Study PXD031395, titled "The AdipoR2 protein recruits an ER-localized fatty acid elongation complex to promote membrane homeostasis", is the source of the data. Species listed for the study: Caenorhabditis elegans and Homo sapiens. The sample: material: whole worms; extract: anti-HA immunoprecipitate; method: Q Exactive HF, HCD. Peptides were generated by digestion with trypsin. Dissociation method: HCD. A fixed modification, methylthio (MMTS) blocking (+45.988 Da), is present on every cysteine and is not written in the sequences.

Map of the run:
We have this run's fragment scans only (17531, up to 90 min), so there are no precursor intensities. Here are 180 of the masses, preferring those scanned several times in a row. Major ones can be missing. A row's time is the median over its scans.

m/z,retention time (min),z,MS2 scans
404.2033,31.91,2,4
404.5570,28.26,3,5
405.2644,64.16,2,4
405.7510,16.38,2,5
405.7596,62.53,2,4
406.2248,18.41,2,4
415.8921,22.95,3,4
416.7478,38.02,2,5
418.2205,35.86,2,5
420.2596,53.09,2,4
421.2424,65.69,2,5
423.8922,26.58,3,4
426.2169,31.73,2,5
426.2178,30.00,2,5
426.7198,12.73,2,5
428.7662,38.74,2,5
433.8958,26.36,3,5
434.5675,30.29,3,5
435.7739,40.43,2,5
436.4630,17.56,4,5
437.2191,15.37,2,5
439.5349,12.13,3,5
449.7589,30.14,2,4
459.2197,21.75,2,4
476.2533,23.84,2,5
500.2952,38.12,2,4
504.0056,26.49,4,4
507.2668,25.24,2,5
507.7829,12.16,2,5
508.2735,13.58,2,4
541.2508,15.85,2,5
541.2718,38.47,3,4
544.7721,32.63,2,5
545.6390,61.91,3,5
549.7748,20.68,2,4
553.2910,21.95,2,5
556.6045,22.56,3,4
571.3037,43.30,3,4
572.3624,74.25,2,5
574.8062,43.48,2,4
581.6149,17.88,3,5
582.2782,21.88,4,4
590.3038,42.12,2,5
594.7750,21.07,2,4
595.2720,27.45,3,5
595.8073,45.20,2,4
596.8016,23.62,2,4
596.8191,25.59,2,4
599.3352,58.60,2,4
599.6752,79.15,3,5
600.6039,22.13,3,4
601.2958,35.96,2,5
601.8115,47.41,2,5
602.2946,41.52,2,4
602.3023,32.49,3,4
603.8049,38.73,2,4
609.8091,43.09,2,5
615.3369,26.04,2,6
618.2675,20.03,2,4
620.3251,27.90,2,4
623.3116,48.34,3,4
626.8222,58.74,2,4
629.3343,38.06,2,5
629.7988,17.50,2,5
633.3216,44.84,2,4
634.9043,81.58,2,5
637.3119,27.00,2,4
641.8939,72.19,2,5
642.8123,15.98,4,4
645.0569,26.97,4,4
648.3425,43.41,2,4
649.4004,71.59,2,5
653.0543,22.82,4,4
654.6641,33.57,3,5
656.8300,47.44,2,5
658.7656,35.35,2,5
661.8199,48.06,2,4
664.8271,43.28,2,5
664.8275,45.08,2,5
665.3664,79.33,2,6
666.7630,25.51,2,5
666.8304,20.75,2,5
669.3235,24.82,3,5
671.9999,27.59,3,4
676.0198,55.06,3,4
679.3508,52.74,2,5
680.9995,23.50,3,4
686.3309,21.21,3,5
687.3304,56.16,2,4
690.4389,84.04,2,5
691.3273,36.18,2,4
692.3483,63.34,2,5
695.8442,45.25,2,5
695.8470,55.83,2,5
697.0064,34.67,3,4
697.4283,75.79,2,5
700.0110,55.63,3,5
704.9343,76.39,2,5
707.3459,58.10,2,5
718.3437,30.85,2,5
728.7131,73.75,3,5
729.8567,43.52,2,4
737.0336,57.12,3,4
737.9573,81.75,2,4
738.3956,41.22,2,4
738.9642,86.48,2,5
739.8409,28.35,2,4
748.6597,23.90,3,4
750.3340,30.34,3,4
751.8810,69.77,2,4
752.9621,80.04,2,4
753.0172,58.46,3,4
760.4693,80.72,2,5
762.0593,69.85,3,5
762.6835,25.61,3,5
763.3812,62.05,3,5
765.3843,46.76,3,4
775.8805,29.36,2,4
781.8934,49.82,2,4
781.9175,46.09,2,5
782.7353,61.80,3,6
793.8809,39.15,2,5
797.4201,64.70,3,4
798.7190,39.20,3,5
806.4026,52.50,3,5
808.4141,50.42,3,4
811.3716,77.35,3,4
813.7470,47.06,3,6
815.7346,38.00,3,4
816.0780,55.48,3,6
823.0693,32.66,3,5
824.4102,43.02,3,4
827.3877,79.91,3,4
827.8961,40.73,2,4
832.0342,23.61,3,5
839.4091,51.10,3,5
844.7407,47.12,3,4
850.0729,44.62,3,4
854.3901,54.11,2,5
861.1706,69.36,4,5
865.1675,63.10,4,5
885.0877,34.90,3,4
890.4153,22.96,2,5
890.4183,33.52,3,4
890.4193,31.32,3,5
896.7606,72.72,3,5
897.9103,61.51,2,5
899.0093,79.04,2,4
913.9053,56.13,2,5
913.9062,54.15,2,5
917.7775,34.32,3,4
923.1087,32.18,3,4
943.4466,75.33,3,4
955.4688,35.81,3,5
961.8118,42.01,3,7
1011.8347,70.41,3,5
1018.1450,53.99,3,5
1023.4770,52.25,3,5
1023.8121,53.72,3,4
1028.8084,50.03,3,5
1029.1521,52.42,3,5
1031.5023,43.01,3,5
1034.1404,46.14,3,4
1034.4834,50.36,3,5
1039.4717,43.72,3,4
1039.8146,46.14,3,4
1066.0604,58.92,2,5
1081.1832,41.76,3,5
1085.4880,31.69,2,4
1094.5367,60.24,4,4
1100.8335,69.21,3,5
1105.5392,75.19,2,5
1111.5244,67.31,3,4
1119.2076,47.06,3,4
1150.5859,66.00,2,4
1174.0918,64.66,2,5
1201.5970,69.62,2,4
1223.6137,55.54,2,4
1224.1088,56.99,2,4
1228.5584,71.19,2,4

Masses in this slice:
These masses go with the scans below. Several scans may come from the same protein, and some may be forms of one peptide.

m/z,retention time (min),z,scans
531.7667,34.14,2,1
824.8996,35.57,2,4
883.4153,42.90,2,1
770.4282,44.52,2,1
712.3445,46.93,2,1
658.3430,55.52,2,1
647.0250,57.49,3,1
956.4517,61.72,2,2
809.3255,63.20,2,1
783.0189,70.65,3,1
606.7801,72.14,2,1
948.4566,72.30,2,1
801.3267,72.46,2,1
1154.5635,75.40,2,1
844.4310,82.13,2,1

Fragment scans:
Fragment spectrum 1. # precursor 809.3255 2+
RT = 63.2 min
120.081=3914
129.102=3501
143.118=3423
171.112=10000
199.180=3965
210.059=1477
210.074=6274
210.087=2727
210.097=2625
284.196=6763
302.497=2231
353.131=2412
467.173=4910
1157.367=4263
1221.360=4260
Candidate: VAIIDDDM(ox)CINCGK - high, 90%
Ion assignments: 353.131 [y3], 467.173 [y4], 1221.360 [y10], 171.112 [b2], 284.196 [b3], 129.102 [y1-H2O], 1157.367 [y10-CH4SO], 143.118 [a2]

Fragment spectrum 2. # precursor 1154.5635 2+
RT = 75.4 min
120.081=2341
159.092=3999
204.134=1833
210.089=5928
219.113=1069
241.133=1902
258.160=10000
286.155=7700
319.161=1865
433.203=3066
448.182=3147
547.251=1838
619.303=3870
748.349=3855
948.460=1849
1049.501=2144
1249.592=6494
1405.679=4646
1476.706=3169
Candidate: WVFAGGDVAGVAETTVESVNDGK - very high, 99%
Ion assignments: 204.134 [y2], 319.161 [y3], 433.203 [y4], 619.303 [y6], 748.349 [y7], 948.460 [y9], 1049.501 [y10], 1249.592 [y12], 1405.679 [y14], 1476.706 [y15], 286.155 [b2], 258.160 [a2], 219.113 [int(FA)], 120.081 [immonium F], 159.092 [immonium W]

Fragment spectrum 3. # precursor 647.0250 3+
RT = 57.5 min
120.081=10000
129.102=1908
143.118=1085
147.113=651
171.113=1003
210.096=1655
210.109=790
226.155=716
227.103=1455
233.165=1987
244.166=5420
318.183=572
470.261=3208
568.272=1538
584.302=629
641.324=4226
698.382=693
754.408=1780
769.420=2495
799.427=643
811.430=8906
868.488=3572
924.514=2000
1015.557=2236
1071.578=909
Candidate: LKEQGAAAVFIGIGNPEPK - very high, 99%
Ion assignments: 147.113 [y1], 244.166 [y2], 470.261 [y4], 584.302 [y5], 641.324 [y6], 754.408 [y7], 811.430 [y8], 924.514 [y9], 1071.578 [y10], 698.382 [b7], 769.420 [b8], 868.488 [b9], 1015.557 [b10], 129.102 [y1-H2O], 226.155 [y2-H2O], 143.118 [int(AV-CO)], 171.113 [int(AV)], 227.103 [int(PE)], 318.183 [int(AVF)], 120.081 [immonium F]

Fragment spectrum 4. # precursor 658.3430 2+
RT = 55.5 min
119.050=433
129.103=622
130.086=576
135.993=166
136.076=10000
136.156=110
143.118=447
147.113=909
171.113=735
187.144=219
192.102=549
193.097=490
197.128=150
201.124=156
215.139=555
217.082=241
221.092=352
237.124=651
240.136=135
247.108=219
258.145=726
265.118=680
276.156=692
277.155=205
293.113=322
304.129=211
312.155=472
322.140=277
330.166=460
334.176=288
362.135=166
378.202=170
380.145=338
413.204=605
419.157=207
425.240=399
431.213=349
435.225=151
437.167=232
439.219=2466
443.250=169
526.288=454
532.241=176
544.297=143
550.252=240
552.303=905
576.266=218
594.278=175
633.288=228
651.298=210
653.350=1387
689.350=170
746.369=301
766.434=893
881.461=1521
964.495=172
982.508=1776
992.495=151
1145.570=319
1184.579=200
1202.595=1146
Candidate: LGYTDITIYEK - very high, 99%
Ion assignments: 147.113 [y1], 276.156 [y2], 439.219 [y3], 552.303 [y4], 653.350 [y5], 766.434 [y6], 881.461 [y7], 982.508 [y8], 1145.570 [y9], 1202.595 [y10], 171.113 [b2], 334.176 [b3], 435.225 [b4], 550.252 [b5], 129.103 [y1-H2O], 130.086 [y1-NH3], 258.145 [y2-H2O], 964.495 [y8-H2O], 1184.579 [y10-H2O], 532.241 [b5-H2O], 746.369 [b7-H2O], 143.118 [a2], 187.144 [int(IT-CO)], 193.097 [int(GY-CO)], 197.128 [int(IT-H2O)], 215.139 [int(IT)], 217.082 [int(TD)], 221.092 [int(GY)], 237.124 [int(YT-CO)], 247.108 [int(YT-H2O)], 265.118 [int(YT)], 277.155 [int(IY)], 293.113 [int(YE)], 304.129 [int(GYT-H2O)], 312.155 [int(TDI-H2O)], 322.140 [int(GYT)], 330.166 [int(TDI)], 362.135 [int(YTD-H2O)], 378.202 [int(TIY)], 380.145 [int(YTD)], 431.213 [int(TDIT)], 437.167 [int(GYTD)], 443.250 [int(DITI)], 136.076 [immonium Y]

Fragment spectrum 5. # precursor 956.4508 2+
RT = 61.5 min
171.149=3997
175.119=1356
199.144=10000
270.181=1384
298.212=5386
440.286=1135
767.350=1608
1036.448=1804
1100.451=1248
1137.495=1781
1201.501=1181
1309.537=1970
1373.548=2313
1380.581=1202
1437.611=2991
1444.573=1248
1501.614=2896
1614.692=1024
Candidate: VVVLGAGDTAM(ox)DCATSALR - very high, 99%
Ion assignments: 175.119 [y1], 767.350 [y7], 1100.451 [y10], 1201.501 [y11], 1373.548 [y13], 1444.573 [y14], 1501.614 [y15], 1614.692 [y16], 199.144 [b2], 298.212 [b3], 1036.448 [y10-CH4SO], 1137.495 [y11-CH4SO], 1380.581 [y14-CH4SO], 1437.611 [y15-CH4SO], 171.149 [a2], 270.181 [int(VLG)]

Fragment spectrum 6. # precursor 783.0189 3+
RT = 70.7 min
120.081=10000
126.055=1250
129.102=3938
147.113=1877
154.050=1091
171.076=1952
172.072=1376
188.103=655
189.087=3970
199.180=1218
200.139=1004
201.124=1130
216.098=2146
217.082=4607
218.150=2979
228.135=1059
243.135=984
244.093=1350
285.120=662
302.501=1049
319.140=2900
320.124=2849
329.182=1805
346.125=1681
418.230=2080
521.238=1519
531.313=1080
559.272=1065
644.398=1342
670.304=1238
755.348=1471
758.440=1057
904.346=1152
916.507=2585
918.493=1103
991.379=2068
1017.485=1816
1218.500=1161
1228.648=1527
Candidate: SEEAGADILELNLSCPHGMGEK isolated at M+1 - high, 90%
Ion assignments: 147.113 [y1], 521.238 [y5], 755.348 [y7], 904.346 [y8], 991.379 [y9], 1218.500 [y11], 217.082 [b2], 346.125 [b3], 129.102 [y1-H2O], 189.087 [a2], 244.093 [int(GAD)]

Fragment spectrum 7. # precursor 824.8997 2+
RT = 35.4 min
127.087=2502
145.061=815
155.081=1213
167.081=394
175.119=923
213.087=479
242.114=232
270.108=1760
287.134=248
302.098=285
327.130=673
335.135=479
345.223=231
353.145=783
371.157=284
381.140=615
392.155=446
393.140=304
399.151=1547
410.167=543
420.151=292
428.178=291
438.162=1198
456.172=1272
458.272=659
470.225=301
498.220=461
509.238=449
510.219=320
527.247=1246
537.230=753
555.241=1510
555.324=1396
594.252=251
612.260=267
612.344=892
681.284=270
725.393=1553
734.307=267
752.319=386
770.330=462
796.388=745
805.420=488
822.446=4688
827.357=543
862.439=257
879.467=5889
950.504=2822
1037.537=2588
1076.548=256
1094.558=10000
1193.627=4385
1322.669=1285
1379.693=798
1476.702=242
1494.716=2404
Candidate: no confident match

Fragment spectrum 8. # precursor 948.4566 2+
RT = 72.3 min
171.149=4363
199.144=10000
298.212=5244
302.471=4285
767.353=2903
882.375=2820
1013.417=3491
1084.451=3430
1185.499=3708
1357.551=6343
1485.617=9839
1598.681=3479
Relative to scan 5, this peptide measures about 15.99 Da lighter. The peaks in common include scan 5's b2, b3 and y7. Shifted by that mass: scan 5's y10 to 1084.451, y11 to 1185.499, y13 to 1357.551, y15 to 1485.617, y16 to 1598.681.
Candidate: VVVLGAGDTAMDCATSALR - very high, 99%
Ion assignments: 767.353 [y7], 882.375 [y8], 1013.417 [y9], 1084.451 [y10], 1185.499 [y11], 1357.551 [y13], 1485.617 [y15], 1598.681 [y16], 199.144 [b2], 298.212 [b3], 171.149 [a2]

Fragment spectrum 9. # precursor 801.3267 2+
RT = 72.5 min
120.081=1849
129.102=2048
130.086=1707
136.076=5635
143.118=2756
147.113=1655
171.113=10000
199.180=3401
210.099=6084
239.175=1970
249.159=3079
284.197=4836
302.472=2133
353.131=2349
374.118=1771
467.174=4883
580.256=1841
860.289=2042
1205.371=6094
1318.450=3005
Compared with scan 1, the neutral mass is about 16.00 Da lighter. Shared peaks include that scan's b2, b3, y3 and y4. Shifted by that mass: that scan's y10 to 1205.371.
Candidate: VAIIDDDMCINCGK - very high, 99%
Ion assignments: 147.113 [y1], 353.131 [y3], 467.174 [y4], 580.256 [y5], 860.289 [y7], 1205.371 [y10], 1318.450 [y11], 171.113 [b2], 284.197 [b3], 129.102 [y1-H2O], 130.086 [y1-NH3], 143.118 [a2]

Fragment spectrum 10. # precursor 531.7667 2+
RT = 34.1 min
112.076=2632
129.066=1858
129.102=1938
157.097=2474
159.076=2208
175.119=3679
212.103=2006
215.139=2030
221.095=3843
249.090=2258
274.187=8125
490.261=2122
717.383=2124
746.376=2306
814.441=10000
Candidate: M(ox)TPNITDVR - very high, 99%
Ion assignments: 175.119 [y1], 274.187 [y2], 490.261 [y4], 717.383 [y6], 814.441 [y7], 249.090 [b2], 221.095 [a2], 212.103 [int(PN)], 215.139 [int(IT)]

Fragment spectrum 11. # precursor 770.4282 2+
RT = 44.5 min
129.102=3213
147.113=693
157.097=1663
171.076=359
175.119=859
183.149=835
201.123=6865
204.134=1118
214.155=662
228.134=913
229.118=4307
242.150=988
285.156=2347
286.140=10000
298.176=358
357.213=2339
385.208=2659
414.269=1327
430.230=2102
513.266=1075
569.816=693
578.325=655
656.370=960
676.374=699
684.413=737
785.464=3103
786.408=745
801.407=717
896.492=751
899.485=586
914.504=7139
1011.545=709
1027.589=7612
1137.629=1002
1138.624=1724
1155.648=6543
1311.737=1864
Candidate: DIGVQIETNRPLGK - very high, 99%
Ion assignments: 147.113 [y1], 204.134 [y2], 414.269 [y4], 684.413 [y6], 785.464 [y7], 914.504 [y8], 1027.589 [y9], 1155.648 [y10], 578.325 [y10++], 1311.737 [y12], 656.370 [y12++], 229.118 [b2], 286.140 [b3], 385.208 [b4], 513.266 [b5], 129.102 [y1-H2O], 896.492 [y8-H2O], 1137.629 [y10-H2O], 1138.624 [y10-NH3], 569.816 [y10-NH3++], 201.123 [a2], 357.213 [a4], 157.097 [int(GV)], 214.155 [int(QI-CO)], 228.134 [int(VQ)], 242.150 [int(QI)], 285.156 [int(GVQ)]

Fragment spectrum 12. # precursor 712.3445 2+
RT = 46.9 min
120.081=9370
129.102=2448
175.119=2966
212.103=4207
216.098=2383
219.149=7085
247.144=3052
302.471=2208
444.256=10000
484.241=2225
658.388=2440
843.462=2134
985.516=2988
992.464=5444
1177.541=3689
Candidate: FVGQCGQTIPATR - very high, 99%
Ion assignments: 175.119 [y1], 444.256 [y4], 658.388 [y6], 843.462 [y8], 992.464 [y9], 1177.541 [y11], 247.144 [b2], 219.149 [a2], 120.081 [immonium F]

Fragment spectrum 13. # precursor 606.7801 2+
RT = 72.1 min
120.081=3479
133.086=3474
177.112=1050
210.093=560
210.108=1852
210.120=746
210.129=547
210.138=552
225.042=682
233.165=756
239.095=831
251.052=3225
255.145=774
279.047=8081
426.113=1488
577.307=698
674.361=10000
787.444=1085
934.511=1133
Candidate: CEFLPFSAPR - high, 90%
Ion assignments: 577.307 [y5], 674.361 [y6], 787.444 [y7], 934.511 [y8], 279.047 [b2], 426.113 [b3], 255.145 [y2-NH3], 251.052 [a2], 120.081 [immonium F]

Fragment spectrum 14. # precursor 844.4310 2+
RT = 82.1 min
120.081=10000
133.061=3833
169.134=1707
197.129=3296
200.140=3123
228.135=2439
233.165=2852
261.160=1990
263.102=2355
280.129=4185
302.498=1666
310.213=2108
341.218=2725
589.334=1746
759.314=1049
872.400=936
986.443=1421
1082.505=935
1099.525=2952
Candidate: NLLASEEDNLPVLFN - very high, 99%
Ion assignments: 133.061 [y1], 280.129 [y2], 589.334 [y5], 228.135 [b2], 341.218 [b3], 872.400 [b8], 986.443 [b9], 1099.525 [b10], 263.102 [y2-NH3], 1082.505 [b10-NH3], 200.140 [a2], 169.134 [int(PV-CO)], 197.129 [int(PV)], 233.165 [int(LF-CO)], 261.160 [int(LF)], 310.213 [int(LPV)], 120.081 [immonium F]

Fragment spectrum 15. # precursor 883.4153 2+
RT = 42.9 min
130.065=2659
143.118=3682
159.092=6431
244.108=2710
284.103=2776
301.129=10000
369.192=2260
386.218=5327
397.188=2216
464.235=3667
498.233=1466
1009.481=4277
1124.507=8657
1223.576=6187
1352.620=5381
Candidate: WGGIEVDSTTQQTSEK - high, 90%
Ion assignments: 464.235 [y4], 1009.481 [y9], 1124.507 [y10], 1223.576 [y11], 1352.620 [y12], 244.108 [b2], 301.129 [b3], 159.092 [immonium W]

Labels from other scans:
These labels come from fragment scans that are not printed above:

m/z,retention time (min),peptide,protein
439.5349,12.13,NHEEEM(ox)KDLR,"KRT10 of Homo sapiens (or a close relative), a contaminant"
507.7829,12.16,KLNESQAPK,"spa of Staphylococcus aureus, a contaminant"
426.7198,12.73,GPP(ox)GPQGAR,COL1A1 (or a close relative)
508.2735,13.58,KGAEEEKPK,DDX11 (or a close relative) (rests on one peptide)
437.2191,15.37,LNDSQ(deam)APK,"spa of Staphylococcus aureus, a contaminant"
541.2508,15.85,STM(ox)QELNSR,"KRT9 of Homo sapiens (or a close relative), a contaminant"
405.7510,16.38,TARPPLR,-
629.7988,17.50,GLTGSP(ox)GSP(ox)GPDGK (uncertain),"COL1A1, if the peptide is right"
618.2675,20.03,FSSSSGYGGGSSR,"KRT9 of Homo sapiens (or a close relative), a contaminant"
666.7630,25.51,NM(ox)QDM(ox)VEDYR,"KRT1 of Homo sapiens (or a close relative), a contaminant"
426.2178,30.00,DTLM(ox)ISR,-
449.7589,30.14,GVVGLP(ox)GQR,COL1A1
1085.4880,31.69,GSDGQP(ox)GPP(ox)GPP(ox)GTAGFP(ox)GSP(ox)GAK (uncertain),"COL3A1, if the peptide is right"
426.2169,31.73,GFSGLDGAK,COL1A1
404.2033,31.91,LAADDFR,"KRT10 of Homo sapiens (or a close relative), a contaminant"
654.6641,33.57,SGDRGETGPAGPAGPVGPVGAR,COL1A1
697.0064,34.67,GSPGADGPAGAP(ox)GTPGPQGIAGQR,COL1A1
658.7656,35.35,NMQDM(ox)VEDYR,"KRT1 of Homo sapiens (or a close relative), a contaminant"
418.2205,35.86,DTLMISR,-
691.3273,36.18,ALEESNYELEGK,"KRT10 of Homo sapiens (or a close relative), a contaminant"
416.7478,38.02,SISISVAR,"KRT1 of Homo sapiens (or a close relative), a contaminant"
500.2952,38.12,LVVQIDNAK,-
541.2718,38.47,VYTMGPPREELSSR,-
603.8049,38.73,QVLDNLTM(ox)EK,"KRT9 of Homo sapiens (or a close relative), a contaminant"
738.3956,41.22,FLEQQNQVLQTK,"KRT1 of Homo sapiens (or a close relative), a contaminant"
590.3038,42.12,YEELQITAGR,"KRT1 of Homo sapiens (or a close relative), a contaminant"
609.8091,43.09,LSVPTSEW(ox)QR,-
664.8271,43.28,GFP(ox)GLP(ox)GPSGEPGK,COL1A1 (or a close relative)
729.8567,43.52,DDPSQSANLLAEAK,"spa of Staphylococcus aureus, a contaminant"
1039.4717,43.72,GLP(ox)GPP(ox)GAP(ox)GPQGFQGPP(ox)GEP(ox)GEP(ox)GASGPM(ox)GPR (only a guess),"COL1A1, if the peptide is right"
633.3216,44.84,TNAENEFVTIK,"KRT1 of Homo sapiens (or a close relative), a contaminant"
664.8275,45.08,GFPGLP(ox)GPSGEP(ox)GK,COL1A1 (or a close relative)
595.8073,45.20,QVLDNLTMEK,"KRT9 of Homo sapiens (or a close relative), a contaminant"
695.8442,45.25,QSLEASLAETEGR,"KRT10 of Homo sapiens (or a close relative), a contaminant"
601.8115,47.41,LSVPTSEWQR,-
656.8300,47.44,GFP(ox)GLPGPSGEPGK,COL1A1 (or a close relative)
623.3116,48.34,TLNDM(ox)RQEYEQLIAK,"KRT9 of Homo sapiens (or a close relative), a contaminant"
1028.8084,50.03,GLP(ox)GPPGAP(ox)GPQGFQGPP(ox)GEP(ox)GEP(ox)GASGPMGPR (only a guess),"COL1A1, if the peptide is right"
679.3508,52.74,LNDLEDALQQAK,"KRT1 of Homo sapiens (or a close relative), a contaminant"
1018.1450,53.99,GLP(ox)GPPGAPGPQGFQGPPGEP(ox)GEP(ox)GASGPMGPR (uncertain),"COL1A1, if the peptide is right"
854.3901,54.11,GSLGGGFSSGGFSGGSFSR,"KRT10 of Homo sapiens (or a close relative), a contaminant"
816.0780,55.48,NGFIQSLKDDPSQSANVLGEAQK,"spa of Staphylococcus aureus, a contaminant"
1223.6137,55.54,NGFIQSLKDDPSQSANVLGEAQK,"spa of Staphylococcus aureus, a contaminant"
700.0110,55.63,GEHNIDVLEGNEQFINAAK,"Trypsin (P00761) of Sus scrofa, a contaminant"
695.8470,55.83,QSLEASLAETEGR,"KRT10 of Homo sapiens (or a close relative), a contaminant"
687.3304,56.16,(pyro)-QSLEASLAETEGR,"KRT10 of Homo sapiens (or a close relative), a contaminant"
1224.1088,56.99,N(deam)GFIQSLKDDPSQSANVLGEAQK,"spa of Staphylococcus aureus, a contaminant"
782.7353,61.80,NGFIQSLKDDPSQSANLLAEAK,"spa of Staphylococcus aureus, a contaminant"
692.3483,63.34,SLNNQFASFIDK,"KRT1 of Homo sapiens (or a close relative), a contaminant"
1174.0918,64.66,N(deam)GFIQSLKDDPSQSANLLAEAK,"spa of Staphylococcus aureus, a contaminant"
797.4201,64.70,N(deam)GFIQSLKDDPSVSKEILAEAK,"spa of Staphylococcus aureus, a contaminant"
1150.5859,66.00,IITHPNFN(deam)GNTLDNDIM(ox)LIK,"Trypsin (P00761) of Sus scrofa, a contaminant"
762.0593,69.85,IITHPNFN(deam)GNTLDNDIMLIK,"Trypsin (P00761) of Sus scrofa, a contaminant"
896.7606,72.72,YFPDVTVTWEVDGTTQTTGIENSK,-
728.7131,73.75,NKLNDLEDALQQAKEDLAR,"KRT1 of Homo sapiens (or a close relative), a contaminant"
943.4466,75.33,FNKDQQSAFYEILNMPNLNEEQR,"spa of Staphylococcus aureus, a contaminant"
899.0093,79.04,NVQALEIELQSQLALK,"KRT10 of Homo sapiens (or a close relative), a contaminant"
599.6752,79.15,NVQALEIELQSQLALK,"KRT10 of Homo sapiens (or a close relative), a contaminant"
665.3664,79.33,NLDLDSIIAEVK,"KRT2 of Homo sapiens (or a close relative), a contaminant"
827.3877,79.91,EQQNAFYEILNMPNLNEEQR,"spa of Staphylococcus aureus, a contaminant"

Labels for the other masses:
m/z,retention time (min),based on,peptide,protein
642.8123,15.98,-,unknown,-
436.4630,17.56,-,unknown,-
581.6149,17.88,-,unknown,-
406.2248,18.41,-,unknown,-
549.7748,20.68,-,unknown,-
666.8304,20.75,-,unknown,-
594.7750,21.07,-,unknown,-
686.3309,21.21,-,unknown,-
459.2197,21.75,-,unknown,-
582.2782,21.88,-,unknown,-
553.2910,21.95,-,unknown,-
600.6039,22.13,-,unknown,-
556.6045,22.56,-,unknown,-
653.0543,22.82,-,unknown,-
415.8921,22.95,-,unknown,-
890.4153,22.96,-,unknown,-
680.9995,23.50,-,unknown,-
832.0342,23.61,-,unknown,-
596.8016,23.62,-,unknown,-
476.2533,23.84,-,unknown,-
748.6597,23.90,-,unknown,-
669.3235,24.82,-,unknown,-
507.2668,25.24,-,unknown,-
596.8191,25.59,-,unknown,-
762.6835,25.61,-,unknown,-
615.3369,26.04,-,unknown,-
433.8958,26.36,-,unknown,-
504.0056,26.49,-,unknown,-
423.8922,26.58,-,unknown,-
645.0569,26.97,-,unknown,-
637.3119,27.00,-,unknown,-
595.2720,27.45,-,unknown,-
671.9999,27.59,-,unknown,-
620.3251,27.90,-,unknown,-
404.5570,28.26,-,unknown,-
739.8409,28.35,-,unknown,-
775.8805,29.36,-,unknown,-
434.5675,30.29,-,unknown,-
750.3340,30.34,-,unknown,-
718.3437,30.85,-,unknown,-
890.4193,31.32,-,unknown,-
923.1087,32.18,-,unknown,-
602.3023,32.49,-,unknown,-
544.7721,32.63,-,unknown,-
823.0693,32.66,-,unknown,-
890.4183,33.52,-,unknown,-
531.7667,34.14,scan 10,M(ox)TPNITDVR,dpyd-1
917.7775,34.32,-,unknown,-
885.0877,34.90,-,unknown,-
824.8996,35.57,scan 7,unknown,-
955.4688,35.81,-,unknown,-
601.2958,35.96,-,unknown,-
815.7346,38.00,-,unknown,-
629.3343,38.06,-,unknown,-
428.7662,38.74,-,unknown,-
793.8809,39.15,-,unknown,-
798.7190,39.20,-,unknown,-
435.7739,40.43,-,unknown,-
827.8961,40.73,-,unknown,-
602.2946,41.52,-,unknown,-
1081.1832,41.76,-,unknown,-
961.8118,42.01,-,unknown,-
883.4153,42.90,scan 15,WGGIEVDSTTQQTSEK,dpyd-1
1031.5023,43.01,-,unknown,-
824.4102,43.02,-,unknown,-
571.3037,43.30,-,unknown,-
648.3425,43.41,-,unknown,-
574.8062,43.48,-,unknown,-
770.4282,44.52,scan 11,DIGVQIETNRPLGK,dpyd-1
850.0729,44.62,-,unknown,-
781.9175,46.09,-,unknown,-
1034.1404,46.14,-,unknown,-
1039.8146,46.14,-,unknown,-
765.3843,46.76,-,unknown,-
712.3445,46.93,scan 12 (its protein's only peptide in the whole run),FVGQCGQTIPATR,DUF19 domain-containing protein (Q22562) (rests on one peptide)
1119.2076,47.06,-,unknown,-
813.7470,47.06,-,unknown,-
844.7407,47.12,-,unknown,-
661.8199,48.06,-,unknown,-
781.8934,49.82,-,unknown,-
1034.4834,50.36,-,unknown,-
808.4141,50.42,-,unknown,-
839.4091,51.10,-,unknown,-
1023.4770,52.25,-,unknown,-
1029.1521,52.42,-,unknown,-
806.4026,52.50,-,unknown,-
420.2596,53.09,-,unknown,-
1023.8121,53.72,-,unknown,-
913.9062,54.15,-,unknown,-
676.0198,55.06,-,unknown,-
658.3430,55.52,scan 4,LGYTDITIYEK,dpyd-1
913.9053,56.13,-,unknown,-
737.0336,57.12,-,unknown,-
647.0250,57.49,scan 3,LKEQGAAAVFIGIGNPEPK,dpyd-1
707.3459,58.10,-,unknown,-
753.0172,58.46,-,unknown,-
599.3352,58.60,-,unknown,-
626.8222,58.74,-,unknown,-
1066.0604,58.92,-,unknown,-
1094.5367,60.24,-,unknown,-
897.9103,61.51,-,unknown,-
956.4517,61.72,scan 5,VVVLGAGDTAM(ox)DCATSALR,dpyd-1
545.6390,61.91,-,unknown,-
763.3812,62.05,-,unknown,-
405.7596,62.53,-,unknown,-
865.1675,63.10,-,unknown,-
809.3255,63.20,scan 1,VAIIDDDM(ox)CINCGK,dpyd-1
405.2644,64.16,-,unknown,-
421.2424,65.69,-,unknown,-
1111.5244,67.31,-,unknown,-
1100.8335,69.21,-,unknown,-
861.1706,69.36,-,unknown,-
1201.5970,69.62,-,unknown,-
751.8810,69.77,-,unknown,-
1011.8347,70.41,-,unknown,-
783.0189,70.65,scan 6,SEEAGADILELNLSCPHGMGEK isolated at M+1,dpyd-1
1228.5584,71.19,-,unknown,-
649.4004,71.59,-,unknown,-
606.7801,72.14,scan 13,CEFLPFSAPR,dpyd-1
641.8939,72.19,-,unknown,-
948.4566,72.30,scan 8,VVVLGAGDTAMDCATSALR,dpyd-1
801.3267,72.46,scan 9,VAIIDDDMCINCGK,dpyd-1
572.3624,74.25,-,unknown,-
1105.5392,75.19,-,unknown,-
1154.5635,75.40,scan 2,WVFAGGDVAGVAETTVESVNDGK,dpyd-1
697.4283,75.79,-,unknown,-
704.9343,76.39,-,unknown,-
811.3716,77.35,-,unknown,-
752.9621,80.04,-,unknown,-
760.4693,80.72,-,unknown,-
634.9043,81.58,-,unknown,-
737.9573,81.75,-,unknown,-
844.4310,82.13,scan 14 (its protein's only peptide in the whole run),NLLASEEDNLPVLFN,vha-14 (rests on one peptide)
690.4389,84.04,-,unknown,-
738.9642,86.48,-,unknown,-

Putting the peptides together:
- Scans 1, 2, 3, 4, 5, 6, 8, 9, 10, 11, 13 and 15: 10 peptides of Dihydropyrimidine dehydrogenase [NADP(+)] (dpyd-1, Q18164, Caenorhabditis elegans). These scans cover residues 222-232, 263-276, 284-302, 349-367, 399-408, 473-511, 671-692, 724-732 and 956-969 of its 1059 residues.